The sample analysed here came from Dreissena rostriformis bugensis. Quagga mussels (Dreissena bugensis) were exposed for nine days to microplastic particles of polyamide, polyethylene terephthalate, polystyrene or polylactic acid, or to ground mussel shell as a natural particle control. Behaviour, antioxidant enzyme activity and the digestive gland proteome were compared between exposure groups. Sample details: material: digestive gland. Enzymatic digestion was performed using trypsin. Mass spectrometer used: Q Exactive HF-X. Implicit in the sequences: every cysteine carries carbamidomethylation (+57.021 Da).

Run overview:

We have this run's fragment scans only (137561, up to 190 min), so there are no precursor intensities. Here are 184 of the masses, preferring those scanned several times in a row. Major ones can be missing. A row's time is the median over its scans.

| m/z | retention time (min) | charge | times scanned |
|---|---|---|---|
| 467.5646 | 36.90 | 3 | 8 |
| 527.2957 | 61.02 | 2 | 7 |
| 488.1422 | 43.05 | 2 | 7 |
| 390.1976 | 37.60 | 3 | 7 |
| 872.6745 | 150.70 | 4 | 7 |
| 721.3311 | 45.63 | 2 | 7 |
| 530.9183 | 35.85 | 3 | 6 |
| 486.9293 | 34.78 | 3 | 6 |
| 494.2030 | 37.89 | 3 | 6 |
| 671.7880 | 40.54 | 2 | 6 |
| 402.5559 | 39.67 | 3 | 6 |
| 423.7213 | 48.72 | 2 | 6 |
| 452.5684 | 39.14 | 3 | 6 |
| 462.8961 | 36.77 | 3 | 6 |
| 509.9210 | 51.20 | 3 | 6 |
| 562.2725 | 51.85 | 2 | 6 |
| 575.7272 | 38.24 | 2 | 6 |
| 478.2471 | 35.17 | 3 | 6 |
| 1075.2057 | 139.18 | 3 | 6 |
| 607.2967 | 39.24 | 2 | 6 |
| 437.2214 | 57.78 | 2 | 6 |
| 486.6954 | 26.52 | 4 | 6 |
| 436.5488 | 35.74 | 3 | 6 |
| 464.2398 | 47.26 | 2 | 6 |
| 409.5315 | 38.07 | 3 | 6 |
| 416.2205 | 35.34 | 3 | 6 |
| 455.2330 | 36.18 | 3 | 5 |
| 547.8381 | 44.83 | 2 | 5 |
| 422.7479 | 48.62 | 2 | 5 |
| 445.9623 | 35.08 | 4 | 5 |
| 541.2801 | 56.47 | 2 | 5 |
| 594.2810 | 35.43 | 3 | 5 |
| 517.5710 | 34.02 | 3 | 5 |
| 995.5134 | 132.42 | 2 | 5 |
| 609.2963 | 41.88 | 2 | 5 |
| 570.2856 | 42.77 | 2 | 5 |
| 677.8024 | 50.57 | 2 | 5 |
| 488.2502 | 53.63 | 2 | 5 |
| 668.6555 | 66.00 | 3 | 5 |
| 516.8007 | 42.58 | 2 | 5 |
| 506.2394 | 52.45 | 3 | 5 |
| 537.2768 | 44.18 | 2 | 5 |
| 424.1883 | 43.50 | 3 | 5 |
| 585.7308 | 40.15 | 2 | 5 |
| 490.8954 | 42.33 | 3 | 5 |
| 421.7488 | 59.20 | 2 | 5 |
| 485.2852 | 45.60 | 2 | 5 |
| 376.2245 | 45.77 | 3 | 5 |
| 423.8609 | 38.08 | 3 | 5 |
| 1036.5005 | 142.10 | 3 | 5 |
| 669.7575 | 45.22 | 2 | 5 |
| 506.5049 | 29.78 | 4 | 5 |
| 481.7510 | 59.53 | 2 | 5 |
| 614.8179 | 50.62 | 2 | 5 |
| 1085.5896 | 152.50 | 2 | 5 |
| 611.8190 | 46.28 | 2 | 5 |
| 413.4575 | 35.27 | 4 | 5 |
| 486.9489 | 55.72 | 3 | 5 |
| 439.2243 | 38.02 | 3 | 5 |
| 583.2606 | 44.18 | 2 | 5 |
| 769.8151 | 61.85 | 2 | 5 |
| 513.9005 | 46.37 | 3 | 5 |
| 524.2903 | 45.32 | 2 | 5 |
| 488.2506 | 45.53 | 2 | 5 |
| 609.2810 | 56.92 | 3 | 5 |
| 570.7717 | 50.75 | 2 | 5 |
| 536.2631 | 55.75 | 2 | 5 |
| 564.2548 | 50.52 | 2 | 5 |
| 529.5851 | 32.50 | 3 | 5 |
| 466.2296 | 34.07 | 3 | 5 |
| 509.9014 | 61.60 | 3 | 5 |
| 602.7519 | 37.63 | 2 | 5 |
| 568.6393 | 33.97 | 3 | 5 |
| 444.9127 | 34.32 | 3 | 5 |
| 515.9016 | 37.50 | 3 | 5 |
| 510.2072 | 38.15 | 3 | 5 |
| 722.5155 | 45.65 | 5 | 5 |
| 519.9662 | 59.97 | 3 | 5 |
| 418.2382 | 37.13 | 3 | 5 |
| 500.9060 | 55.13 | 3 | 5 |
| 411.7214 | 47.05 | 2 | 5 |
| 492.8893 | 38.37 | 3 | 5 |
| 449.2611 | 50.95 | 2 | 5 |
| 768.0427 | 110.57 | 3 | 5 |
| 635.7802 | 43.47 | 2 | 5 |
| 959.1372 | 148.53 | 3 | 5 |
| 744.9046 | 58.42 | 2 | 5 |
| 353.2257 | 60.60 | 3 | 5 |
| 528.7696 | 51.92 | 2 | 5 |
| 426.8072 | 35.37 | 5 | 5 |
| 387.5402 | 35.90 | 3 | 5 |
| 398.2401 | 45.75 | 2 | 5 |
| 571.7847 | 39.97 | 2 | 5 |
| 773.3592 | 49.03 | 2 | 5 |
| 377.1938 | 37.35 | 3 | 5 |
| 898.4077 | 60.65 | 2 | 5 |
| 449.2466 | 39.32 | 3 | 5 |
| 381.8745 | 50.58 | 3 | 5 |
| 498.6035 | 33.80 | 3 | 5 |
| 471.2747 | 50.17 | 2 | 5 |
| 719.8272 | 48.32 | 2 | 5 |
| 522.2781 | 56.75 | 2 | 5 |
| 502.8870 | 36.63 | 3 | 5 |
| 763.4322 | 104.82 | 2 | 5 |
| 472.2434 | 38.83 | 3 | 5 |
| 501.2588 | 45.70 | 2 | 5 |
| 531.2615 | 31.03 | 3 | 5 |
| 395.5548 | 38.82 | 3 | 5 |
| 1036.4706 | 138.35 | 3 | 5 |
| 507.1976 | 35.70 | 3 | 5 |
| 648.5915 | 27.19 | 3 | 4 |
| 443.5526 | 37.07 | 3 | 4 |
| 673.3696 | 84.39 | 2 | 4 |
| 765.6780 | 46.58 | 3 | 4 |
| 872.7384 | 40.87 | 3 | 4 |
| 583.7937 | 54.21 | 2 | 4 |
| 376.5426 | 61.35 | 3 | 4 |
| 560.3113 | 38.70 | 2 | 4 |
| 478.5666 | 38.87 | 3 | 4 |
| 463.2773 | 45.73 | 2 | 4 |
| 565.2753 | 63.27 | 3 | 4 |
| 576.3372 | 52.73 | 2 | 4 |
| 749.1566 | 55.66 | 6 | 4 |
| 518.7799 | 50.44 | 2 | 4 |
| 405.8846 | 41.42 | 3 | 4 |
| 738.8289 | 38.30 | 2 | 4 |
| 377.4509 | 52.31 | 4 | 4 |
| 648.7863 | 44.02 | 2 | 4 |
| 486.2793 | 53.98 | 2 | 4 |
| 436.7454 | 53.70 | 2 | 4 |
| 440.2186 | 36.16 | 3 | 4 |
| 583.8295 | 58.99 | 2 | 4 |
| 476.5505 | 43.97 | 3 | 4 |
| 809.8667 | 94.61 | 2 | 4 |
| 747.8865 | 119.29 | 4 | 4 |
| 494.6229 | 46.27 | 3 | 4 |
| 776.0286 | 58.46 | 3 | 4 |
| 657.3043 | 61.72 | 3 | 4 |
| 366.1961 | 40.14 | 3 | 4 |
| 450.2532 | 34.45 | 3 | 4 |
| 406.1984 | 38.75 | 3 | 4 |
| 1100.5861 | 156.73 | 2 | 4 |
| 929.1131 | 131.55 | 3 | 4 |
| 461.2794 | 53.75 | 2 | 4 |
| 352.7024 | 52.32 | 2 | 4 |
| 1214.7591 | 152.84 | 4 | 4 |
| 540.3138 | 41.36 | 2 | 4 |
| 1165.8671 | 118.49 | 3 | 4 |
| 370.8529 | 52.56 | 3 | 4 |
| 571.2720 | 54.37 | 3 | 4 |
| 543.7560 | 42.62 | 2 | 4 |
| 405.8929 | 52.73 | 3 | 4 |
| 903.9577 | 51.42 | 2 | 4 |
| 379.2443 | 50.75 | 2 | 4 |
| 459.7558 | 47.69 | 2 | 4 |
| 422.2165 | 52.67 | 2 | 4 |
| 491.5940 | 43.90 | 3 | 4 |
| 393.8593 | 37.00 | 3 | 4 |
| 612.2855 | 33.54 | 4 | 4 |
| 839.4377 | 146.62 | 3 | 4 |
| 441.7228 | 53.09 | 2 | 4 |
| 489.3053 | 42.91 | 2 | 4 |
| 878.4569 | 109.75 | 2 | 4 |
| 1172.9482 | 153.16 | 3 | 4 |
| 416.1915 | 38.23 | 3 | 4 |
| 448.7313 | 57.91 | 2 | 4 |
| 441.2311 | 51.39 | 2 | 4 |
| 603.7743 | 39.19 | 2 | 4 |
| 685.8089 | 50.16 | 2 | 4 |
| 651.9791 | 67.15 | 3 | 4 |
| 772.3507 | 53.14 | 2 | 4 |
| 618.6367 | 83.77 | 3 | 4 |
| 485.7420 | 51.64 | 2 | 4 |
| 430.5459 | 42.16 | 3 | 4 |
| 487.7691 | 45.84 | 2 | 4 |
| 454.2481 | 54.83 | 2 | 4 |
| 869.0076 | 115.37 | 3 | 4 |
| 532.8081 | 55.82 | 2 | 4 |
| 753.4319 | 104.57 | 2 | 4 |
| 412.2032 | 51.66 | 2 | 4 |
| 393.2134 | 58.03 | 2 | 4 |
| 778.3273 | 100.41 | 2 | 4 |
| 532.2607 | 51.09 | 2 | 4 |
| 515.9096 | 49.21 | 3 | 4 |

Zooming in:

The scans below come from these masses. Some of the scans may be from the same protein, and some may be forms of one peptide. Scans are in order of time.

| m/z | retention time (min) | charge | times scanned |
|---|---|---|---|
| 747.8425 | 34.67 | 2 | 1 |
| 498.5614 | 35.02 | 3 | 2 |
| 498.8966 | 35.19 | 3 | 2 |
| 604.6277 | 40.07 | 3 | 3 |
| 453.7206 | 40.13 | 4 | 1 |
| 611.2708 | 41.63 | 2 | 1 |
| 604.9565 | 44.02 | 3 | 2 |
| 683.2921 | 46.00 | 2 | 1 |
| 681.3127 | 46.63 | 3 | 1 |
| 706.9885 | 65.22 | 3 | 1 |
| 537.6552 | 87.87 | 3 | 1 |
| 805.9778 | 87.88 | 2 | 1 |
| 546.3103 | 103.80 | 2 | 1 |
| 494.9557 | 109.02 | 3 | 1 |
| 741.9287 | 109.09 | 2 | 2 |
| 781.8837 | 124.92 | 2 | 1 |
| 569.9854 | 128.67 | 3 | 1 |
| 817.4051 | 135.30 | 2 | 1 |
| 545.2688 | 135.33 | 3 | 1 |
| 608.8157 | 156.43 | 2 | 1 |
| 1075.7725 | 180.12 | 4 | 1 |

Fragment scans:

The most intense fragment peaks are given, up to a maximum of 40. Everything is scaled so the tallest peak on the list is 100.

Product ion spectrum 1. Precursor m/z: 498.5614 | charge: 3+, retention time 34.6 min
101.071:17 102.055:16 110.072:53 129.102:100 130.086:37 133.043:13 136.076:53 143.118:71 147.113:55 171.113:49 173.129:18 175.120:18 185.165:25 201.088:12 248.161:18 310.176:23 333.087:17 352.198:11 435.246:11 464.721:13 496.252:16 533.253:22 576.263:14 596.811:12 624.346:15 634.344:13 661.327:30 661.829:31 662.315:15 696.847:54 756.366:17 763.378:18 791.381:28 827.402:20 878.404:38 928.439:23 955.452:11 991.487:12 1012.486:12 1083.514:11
Candidates, best first:
1. VAGDCLDEAQCKK, very strong
Fragment assignments:
101.071  immonium Q
102.055  immonium E
129.102  y1-H2O
130.086  y1-NH3
133.043  immonium C(cam)
143.118  a2
147.113  y1
171.113  b2
333.087  internal-GDC
496.252  y8^2
576.263  y9^2
763.378  y6
878.404  y7
991.487  y8

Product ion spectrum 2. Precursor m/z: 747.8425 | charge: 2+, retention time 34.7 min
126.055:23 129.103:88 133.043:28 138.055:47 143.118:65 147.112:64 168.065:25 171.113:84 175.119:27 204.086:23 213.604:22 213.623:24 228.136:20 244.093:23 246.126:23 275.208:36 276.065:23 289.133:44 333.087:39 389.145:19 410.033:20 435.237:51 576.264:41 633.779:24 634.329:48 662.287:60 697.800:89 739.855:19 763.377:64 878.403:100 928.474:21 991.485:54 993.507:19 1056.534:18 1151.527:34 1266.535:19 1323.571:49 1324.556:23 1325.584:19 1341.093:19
Candidates, best first:
1. VAGDCLDEAQCKK selected as M+1, very strong
Fragment assignments:
129.103  y1-H2O
133.043  immonium C(cam)
143.118  a2
147.112  y1
171.113  b2
228.136  b3
244.093  internal-AGD
275.208  y2
276.065  internal-DC
289.133  internal-CK
333.087  internal-GDC
435.237  y3
576.264  y9^2
633.779  y10^2
634.329  y5
662.287  y11^2
697.800  y12^2
763.377  y6
878.403  y7
991.485  y8
1151.527  y9
1266.535  y10
1323.571  y11

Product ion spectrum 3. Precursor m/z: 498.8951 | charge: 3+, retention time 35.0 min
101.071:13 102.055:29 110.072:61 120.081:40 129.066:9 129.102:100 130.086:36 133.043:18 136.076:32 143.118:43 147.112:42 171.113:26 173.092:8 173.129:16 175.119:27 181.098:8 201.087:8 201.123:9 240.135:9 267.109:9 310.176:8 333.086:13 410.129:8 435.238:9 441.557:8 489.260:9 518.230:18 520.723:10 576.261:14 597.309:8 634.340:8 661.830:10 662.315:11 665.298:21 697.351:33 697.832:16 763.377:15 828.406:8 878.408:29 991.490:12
Candidates, best first:
1. VAGDCLDEAQCKK selected as M+1, very strong
Fragment assignments:
101.071  immonium Q
102.055  immonium E
129.102  y1-H2O
130.086  y1-NH3
133.043  immonium C(cam)
143.118  a2
147.112  y1
171.113  b2
333.086  internal-GDC
435.238  y3
576.261  y9^2
634.340  y5
763.377  y6
878.408  y7
991.490  y8

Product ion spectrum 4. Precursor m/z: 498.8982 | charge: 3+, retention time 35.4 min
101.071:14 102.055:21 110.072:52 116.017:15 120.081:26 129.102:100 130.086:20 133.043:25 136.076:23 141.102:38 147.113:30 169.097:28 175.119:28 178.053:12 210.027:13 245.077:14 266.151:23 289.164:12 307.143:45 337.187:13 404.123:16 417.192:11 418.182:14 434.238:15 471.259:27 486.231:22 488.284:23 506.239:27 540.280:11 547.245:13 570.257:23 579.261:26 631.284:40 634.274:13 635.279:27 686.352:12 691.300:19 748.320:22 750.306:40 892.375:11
Candidates, best first:
1. KVAGDCLDEAQCK selected as M+1, very strong
Fragment assignments:
101.071  immonium Q
102.055  immonium E
129.102  y1-H2O
130.086  y1-NH3
133.043  immonium C(cam)
141.102  b3-H2O^2
147.113  y1
307.143  y2
404.123  internal-AGDC
417.192  y3-H2O
418.182  y3-NH3
471.259  b5
506.239  y4
631.284  b6
635.279  y5
750.306  y6

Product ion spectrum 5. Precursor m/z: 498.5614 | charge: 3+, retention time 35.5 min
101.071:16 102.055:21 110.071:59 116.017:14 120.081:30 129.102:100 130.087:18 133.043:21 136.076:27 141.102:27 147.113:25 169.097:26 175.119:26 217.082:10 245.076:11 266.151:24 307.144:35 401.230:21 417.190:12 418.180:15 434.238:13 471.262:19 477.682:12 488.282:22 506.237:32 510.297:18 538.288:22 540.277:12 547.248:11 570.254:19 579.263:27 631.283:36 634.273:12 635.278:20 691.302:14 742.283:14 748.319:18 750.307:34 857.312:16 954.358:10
Candidates, best first:
1. KVAGDCLDEAQCK, very strong
Fragment assignments:
101.071  immonium Q
102.055  immonium E
129.102  y1-H2O
130.087  y1-NH3
133.043  immonium C(cam)
141.102  b3-H2O^2
147.113  y1
307.144  y2
417.190  y3-H2O
418.180  y3-NH3
471.262  b5
506.237  y4
631.283  b6
635.278  y5
750.307  y6

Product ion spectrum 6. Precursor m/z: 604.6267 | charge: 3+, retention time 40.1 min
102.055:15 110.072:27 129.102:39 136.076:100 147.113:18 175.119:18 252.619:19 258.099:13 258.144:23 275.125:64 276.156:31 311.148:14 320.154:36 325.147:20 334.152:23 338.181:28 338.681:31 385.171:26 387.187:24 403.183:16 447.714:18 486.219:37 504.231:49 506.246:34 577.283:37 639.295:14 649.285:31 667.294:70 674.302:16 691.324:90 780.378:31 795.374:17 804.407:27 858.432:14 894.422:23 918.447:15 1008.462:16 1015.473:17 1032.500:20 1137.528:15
Candidates, best first:
1. HHQTYINNLNATEEK, very strong
Fragment assignments:
102.055  immonium E
110.072  immonium H
129.102  y1-H2O
136.076  immonium Y
147.113  y1
252.619  b4^2
258.144  y2-H2O
275.125  b2
276.156  y2
325.147  b5-H2O^2
334.152  b5^2
385.171  b3-H2O
387.187  y3-H2O
403.183  b3
447.714  b7^2
486.219  b4-H2O
504.231  b4
506.246  y4
577.283  y5
639.295  a5
649.285  b5-H2O
667.294  b5
674.302  y6-NH3
691.324  y6
780.378  b6
804.407  y7
894.422  b7
918.447  y8
1008.462  b8
1015.473  y9-NH3
1032.500  y9

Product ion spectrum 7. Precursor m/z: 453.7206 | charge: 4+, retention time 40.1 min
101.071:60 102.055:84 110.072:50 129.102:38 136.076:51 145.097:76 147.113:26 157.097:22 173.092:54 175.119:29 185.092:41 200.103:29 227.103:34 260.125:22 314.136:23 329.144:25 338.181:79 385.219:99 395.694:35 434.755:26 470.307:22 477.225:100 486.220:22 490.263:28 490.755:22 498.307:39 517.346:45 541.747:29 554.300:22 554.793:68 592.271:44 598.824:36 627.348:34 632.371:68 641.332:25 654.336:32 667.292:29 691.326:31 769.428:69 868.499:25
Same neutral mass as scan 6, in a different charge state and at about the same time. Recurring here: that scan's b5, y1 and y6.
Candidates, best first:
1. HHQTYINNLNATEEK, weak
Fragment assignments:
101.071  immonium Q
102.055  immonium E
110.072  immonium H
129.102  y1-H2O
136.076  immonium Y
147.113  y1
486.220  b4-H2O
667.292  b5
691.326  y6
Probably mixed in: TASPEQAQEVHDTLRK [z=4] - b2 173.092, b3 260.125, y4 517.346, y5 632.371, y6 769.428, y7 868.499

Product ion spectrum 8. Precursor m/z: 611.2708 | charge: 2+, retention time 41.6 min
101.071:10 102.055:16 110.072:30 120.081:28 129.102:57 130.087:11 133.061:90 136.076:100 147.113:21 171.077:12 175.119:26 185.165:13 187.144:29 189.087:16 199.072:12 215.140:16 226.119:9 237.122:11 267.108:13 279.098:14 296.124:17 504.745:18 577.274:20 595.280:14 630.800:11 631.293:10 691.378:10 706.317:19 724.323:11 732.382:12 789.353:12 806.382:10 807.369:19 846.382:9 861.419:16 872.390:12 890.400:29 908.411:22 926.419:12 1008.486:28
Candidates, best first: unidentified

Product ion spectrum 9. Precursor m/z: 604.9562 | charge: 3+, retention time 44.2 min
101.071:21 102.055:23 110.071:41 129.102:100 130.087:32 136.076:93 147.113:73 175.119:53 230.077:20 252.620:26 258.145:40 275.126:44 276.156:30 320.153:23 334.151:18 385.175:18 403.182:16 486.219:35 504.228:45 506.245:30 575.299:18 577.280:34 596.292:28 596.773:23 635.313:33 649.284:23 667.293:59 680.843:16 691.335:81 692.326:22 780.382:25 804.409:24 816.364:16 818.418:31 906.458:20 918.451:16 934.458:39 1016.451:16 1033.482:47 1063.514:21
Against scan 6, this peptide measures about 0.99 Da heavier. Shared peaks include scan 6's b6, y1, y2, y4, y5, y6, y7 and y8. Moved by the same mass: that scan's y9 to 1033.482.
Candidates, best first:
1. HHQTYIN[Deamidated]NLNATEEK, strong
2. HHQTYINN[Deamidated]LNATEEK, very weak
The peaks do not settle the modification site.
Fragment assignments (first sequence):
101.071  immonium Q
102.055  immonium E
110.071  immonium H
129.102  y1-H2O
130.087  y1-NH3
136.076  immonium Y
147.113  y1
230.077  internal-N[Deamidated]N
252.620  b4^2
258.145  y2-H2O
275.126  b2
276.156  y2
334.151  b5^2
385.175  b3-H2O
403.182  b3
486.219  b4-H2O
504.228  b4
506.245  y4
577.280  y5
649.284  b5-H2O
667.293  b5
691.335  y6
780.382  b6
804.409  y7
918.451  y8
1016.451  y9-NH3
1033.482  y9

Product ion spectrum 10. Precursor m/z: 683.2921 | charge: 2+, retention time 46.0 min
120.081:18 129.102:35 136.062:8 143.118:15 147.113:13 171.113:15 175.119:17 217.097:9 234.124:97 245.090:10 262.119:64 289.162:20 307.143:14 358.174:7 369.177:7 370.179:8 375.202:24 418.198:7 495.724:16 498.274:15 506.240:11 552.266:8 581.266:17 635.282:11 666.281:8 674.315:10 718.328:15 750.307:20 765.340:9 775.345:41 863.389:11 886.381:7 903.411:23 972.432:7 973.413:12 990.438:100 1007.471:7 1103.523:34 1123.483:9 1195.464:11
Against scan 1, the neutral mass is about 128.09 Da lighter. Recurring here: that scan's b2 and y1. Shifted by that mass: that scan's y6 to 635.282 (y5 here), y7 to 750.307 (y6 here), y8 to 863.389 (y7 here).
Candidates, best first:
1. VAGDCLDEAQCK, very strong
Fragment assignments:
129.102  y1-H2O
143.118  a2
147.113  y1
171.113  b2
307.143  y2
506.240  y4
635.282  y5
750.307  y6
863.389  y7
1195.464  y10

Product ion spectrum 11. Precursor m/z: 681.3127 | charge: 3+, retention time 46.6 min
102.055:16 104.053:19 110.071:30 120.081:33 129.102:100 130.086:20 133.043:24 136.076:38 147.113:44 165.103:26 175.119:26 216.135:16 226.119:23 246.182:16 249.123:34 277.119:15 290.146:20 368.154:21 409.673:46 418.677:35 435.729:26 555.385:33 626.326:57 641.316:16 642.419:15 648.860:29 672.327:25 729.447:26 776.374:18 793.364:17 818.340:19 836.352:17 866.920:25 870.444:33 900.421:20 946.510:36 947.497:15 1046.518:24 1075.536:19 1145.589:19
Candidates, best first:
1. NMHHSQTMEGCSSPLVVK, very strong
Fragment assignments:
102.055  immonium E
104.053  immonium M
110.071  immonium H
129.102  y1-H2O
130.086  y1-NH3
133.043  immonium C(cam)
147.113  y1
246.182  y2
368.154  b6^2
409.673  b7-H2O^2
418.677  b7^2
555.385  y5
642.419  y6
729.447  y7
818.340  b7-H2O
836.352  b7
946.510  y9
1075.536  y10

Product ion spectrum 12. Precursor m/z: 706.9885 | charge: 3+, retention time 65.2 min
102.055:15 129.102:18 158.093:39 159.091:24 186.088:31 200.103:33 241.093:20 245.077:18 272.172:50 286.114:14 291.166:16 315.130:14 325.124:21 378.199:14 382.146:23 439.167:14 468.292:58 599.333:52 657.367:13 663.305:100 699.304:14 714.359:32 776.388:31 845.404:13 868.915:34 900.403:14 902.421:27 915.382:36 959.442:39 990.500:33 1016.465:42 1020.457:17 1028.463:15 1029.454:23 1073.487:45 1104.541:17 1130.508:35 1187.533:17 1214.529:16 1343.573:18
Candidates, best first:
1. YGAGLSNLENAFICEEM[Oxidation]GK, weak
Fragment assignments:
102.055  immonium E
129.102  y1-H2O
186.088  internal-GAG
315.130  internal-ENA
663.305  b7
776.388  b8
1029.454  y8
1073.487  b11-NH3
1214.529  y10
1343.573  y11

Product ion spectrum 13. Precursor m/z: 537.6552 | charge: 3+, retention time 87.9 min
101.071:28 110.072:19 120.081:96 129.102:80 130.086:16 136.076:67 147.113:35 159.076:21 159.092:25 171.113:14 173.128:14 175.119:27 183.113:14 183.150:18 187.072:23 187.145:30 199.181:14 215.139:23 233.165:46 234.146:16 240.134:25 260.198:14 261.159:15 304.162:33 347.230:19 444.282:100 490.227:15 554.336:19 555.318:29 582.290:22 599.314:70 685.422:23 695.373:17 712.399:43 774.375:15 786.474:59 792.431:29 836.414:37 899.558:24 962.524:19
Candidates, best first:
1. KNINEIITLQPSLK, very strong
Fragment assignments:
101.071  immonium Q
129.102  y1-H2O
130.086  y1-NH3
147.113  y1
260.198  y2
347.230  y3
444.282  y4
554.336  y5-H2O
555.318  y5-NH3
582.290  b5-NH3
599.314  b5
685.422  y6
695.373  b6-NH3
712.399  b6
786.474  y7
899.558  y8

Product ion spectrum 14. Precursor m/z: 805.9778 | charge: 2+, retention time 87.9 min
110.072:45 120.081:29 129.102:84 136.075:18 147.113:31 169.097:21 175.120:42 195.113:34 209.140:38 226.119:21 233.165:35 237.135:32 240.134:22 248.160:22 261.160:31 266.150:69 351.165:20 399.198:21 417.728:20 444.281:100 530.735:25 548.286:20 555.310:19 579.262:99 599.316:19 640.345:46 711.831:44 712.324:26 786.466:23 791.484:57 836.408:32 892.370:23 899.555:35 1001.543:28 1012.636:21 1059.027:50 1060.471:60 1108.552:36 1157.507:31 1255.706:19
Same neutral mass as scan 13, at another charge and at about the same time. Shared peaks include that scan's b5, y1, y4, y7 and y8.
Candidates, best first:
1. KNINEIITLQPSLK, strong
Fragment assignments:
129.102  y1-H2O
147.113  y1
226.119  b2-NH3
444.281  y4
555.310  y5-NH3
599.316  b5
786.466  y7
899.555  y8
1012.636  y9
1255.706  y11

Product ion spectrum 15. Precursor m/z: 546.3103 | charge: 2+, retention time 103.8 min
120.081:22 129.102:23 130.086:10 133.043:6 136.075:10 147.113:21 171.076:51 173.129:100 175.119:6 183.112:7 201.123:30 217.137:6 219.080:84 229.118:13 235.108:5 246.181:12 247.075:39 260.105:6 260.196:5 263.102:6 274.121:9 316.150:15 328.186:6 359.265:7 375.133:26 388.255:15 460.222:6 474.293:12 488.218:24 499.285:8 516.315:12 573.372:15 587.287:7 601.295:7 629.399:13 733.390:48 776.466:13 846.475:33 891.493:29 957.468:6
Candidates, best first:
1. SLDFIQGALK, very strong
Fragment assignments:
120.081  immonium F
129.102  y1-H2O
130.086  y1-NH3
147.113  y1
173.129  a2
183.112  b2-H2O
201.123  b2
260.196  y2
316.150  b3
388.255  y4
499.285  y5-NH3
516.315  y5
629.399  y6
776.466  y7
891.493  y8
Probably mixed in: DMLCVDLVK [z=2] - y2 246.181, b2 247.075, y3 359.265, y4 474.293, y6 733.390, y7 846.475

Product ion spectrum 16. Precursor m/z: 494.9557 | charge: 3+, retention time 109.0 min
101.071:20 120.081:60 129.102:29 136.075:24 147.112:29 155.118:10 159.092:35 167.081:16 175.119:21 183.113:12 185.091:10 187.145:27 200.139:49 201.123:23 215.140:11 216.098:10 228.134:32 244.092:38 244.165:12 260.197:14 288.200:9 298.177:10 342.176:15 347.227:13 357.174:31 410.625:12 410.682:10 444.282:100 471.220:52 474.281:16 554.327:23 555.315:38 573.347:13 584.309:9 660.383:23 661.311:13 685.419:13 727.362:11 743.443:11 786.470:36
Against scan 14, the neutral mass is about 128.10 Da lighter. The peaks in common include that scan's y1, y4 and y7. Shifted by that mass: scan 14's b5 to 471.220 (b4 here).
Candidates, best first:
1. NINEIITLQPSLK, very strong
Fragment assignments:
101.071  immonium Q
129.102  y1-H2O
147.112  y1
167.081  internal-PS-H2O
183.113  internal-SL-H2O
185.091  internal-PS
187.145  internal-IT-CO
200.139  a2
201.123  internal-SL
215.140  internal-IT
216.098  internal-NE-CO
228.134  b2
244.092  internal-NE
260.197  y2
298.177  internal-PSL
342.176  b3
347.227  y3
357.174  internal-INE
444.282  y4
471.220  b4
554.327  y5-H2O
555.315  y5-NH3
685.419  y6
786.470  y7

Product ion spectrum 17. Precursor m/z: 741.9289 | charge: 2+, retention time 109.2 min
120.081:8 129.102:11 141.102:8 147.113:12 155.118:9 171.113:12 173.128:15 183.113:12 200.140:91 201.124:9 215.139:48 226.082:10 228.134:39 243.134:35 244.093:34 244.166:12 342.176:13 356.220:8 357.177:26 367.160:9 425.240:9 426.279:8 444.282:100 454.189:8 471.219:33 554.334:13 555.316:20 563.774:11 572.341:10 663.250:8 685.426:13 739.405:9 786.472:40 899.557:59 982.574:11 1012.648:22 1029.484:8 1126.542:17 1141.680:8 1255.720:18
The same neutral mass as scan 16, in a different charge state and at about the same time. Recurring here: that scan's b2, b3, b4, y1, y4, y6 and y7.
Candidates, best first:
1. NINEIITLQPSLK, very strong
Fragment assignments:
129.102  y1-H2O
147.113  y1
173.128  internal-SL-CO
183.113  internal-SL-H2O
200.140  a2
201.124  internal-SL
215.139  internal-IT
226.082  internal-NE-H2O
228.134  b2
243.134  internal-EI
244.093  internal-NE
342.176  b3
356.220  internal-EII
357.177  internal-INE
444.282  y4
454.189  b4-NH3
471.219  b4
554.334  y5-H2O
555.316  y5-NH3
572.341  y5
685.426  y6
786.472  y7
899.557  y8
1012.648  y9
1141.680  y10
1255.720  y11

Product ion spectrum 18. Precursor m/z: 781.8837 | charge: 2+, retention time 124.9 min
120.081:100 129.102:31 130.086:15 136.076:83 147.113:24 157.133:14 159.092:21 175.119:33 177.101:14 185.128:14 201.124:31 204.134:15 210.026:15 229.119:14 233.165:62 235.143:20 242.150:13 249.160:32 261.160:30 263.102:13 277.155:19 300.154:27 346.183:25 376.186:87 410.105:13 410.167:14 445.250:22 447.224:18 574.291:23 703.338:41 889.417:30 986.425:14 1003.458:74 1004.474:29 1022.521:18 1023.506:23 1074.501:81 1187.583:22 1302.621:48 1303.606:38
Candidates, best first:
1. IFDIANWEEVGNR, very strong
Fragment assignments:
120.081  immonium F
157.133  internal-IA-CO
159.092  immonium W
175.119  y1
185.128  internal-IA
201.124  internal-DI-CO
229.119  internal-DI
233.165  a2
261.160  b2
263.102  internal-FD
300.154  internal-DIA
346.183  y3
376.186  b3
445.250  y4
447.224  internal-FDIA
574.291  y5
703.338  y6
889.417  y7
986.425  y8-NH3
1003.458  y8
1074.501  y9
1187.583  y10
1302.621  y11

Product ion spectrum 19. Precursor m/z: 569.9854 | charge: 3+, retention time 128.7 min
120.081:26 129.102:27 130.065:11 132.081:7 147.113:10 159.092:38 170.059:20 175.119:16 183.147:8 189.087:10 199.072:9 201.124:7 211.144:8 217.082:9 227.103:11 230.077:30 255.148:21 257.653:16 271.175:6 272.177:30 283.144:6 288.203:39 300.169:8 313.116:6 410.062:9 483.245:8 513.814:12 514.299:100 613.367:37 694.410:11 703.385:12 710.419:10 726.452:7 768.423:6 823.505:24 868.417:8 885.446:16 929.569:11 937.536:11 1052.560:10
Candidates, best first:
1. WLDLKDNPLVPELR, very strong
Fragment assignments:
159.092  immonium W
175.119  y1
183.147  internal-PL-CO
211.144  internal-PL
227.103  internal-PE
230.077  internal-DN
257.653  y4^2
271.175  y2-NH3
272.177  a2
288.203  y2
300.169  b2
483.245  b8-NH3^2
514.299  y4
613.367  y5
726.452  y6
823.505  y7
868.417  b7-NH3
885.446  b7
937.536  y8

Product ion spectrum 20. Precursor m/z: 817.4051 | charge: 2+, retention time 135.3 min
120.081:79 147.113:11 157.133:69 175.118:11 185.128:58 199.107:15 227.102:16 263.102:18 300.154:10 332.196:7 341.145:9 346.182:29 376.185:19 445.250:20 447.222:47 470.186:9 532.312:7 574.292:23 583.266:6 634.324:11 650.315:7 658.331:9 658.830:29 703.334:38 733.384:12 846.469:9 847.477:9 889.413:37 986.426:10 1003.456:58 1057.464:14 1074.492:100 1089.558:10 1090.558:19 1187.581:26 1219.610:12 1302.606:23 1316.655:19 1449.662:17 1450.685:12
Relative to scan 18, the neutral mass is about 71.04 Da heavier. Recurring here: scan 18's y4, y5, y6, y7, y8, y9, y10 and y11. Shifted by that mass: that scan's b2 to 332.196 (b3 here), b3 to 447.222 (b4 here).
Candidates, best first:
1. AIFDIANWEEVGNR, very strong
Fragment assignments:
120.081  immonium F
157.133  a2
175.118  y1
185.128  b2
263.102  internal-FD
300.154  internal-DIA
332.196  b3
346.182  y3
376.185  internal-IFD
445.250  y4
447.222  b4
574.292  y5
703.334  y6
889.413  y7
986.426  y8-NH3
1003.456  y8
1057.464  y9-NH3
1074.492  y9
1187.581  y10
1302.606  y11
1449.662  y12

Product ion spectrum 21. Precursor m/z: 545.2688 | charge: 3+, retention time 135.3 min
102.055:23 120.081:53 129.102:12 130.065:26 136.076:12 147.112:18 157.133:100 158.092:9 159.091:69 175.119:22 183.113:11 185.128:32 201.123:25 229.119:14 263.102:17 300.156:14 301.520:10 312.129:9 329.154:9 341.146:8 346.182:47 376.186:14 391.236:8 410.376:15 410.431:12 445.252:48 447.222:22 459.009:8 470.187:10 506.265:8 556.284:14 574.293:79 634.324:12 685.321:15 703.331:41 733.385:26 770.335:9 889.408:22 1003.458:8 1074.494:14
Same neutral mass as scan 20, in a different charge state and at about the same time. Recurring here: that scan's y1, y3, y4, y5, y6, y7, y8 and y9.
Candidates, best first:
1. AIFDIANWEEVGNR, very strong
Fragment assignments:
102.055  immonium E
120.081  immonium F
157.133  a2
158.092  y1-NH3
159.091  immonium W
175.119  y1
185.128  b2
201.123  internal-DI-CO
229.119  internal-DI
263.102  internal-FD
300.156  internal-DIA
329.154  y3-NH3
346.182  y3
376.186  internal-IFD
445.252  y4
447.222  b4
556.284  y5-H2O
574.293  y5
685.321  y6-H2O
703.331  y6
889.408  y7
1003.458  y8
1074.494  y9

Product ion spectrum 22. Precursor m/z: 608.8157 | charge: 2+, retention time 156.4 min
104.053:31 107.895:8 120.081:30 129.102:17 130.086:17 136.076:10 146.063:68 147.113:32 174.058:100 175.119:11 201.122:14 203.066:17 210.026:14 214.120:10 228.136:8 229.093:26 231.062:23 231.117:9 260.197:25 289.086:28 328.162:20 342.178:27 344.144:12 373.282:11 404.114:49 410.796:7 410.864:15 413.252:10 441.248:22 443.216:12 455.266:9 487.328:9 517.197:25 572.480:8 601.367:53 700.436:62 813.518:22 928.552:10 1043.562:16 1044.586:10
Candidates, best first:
1. [Acetyl]-MDDLVNNIIK, very strong
Fragment assignments:
104.053  immonium M
129.102  y1-H2O
130.086  y1-NH3
146.063  a1
147.113  y1
174.058  b1
203.066  internal-DD-CO
214.120  internal-VN
228.136  internal-NI
229.093  internal-NN
231.062  internal-DD
260.197  y2
289.086  b2
328.162  internal-VNN
342.178  internal-NNI
344.144  internal-DDL
373.282  y3
404.114  b3
441.248  internal-LVNN
443.216  internal-DDLV
487.328  y4
517.197  b4
601.367  y5
700.436  y6
813.518  y7
928.552  y8

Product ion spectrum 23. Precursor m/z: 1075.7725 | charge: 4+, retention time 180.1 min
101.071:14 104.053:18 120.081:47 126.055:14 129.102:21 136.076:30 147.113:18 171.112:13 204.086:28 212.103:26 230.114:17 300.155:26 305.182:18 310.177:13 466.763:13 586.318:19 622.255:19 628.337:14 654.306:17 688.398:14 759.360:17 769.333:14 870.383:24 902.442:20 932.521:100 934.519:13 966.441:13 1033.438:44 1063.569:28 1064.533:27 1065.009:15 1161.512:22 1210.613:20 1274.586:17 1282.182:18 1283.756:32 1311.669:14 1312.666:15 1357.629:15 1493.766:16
Candidates, best first:
1. QTEGPEGANLFIYHLPQEFSDQDLMQTFMPFGNVISAK, weak
Fragment assignments:
101.071  a1
104.053  immonium M
120.081  immonium F
129.102  y1-H2O
136.076  immonium Y
147.113  y1
212.103  b2-H2O
230.114  b2
305.182  y3
466.763  y9^2
688.398  y7
932.521  y9
1063.569  y10
1065.009  y19^2
1210.613  y11
1311.669  y12
1312.666  y12 13C
1357.629  y36^3

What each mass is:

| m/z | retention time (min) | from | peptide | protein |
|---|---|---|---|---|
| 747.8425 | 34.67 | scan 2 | VAGDCLDEAQCKK selected as M+1 | Uncharacterized protein (A0A9D4KGP5) |
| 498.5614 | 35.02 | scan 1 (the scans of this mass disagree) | VAGDCLDEAQCKK | Uncharacterized protein (A0A9D4KGP5) |
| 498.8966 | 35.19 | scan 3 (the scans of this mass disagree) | VAGDCLDEAQCKK selected as M+1 | Uncharacterized protein (A0A9D4KGP5) |
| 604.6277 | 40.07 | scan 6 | HHQTYINNLNATEEK | Superoxide dismutase (A0A9D4N6P8) |
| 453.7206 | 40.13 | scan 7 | HHQTYINNLNATEEK (uncertain) | Superoxide dismutase (A0A9D4N6P8), if the peptide is right |
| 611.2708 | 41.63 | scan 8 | unknown | - |
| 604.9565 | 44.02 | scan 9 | HHQTYIN[Deamidated]NLNATEEK (site uncertain) | Superoxide dismutase (A0A9D4N6P8) |
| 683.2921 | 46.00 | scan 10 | VAGDCLDEAQCK | Uncharacterized protein (A0A9D4KGP5) |
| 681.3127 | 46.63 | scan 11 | NMHHSQTMEGCSSPLVVK | RRM domain-containing protein (A0A9D4CMF2) |
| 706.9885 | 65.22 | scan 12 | YGAGLSNLENAFICEEM[Oxidation]GK (only a guess) | - |
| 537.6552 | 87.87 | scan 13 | KNINEIITLQPSLK | Superoxide dismutase (A0A9D4N6P8) |
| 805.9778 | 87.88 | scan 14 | KNINEIITLQPSLK | Superoxide dismutase (A0A9D4N6P8) |
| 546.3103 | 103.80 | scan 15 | SLDFIQGALK | Peroxisomal membrane protein 11B (A0A9D4K9Q9) |
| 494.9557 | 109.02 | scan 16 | NINEIITLQPSLK | Superoxide dismutase (A0A9D4N6P8) |
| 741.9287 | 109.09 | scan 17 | NINEIITLQPSLK | Superoxide dismutase (A0A9D4N6P8) |
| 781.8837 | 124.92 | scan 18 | IFDIANWEEVGNR | Superoxide dismutase (A0A9D4N6P8) |
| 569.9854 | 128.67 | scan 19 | WLDLKDNPLVPELR | Uncharacterized protein (A0A9D4KGP5) |
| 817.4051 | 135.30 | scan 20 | AIFDIANWEEVGNR | Superoxide dismutase (A0A9D4N6P8) |
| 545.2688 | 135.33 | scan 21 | AIFDIANWEEVGNR | Superoxide dismutase (A0A9D4N6P8) |
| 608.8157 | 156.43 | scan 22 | [Acetyl]-MDDLVNNIIK | Peroxisomal membrane protein 11B (A0A9D4K9Q9) |
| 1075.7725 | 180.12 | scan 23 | QTEGPEGANLFIYHLPQEFSDQDLMQTFMPFGNVISAK (uncertain) | RRM domain-containing protein (A0A9D4CMF2), if the peptide is right |

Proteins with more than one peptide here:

- Scans 1, 2, 3, 4, 5, 10 and 19: 4 peptides of Uncharacterized protein (DPMN_113002, A0A9D4KGP5, Dreissena polymorpha). These scans cover residues 11-38 of its 90 residues.
- Scans 6, 9, 13, 14, 16, 17, 18, 20 and 21: 5 peptides of Superoxide dismutase (DPMN_013072, A0A9D4N6P8, Dreissena polymorpha). These scans cover residues 54-68, 76-89 and 203-216 of its 224 residues. Scan 7 may belong here too.
- Scans 15 and 22: 2 peptides of Peroxisomal membrane protein 11B (DPMN_108966, A0A9D4K9Q9, Dreissena polymorpha). These scans cover residues 1-10 and 67-76 of its 245 residues.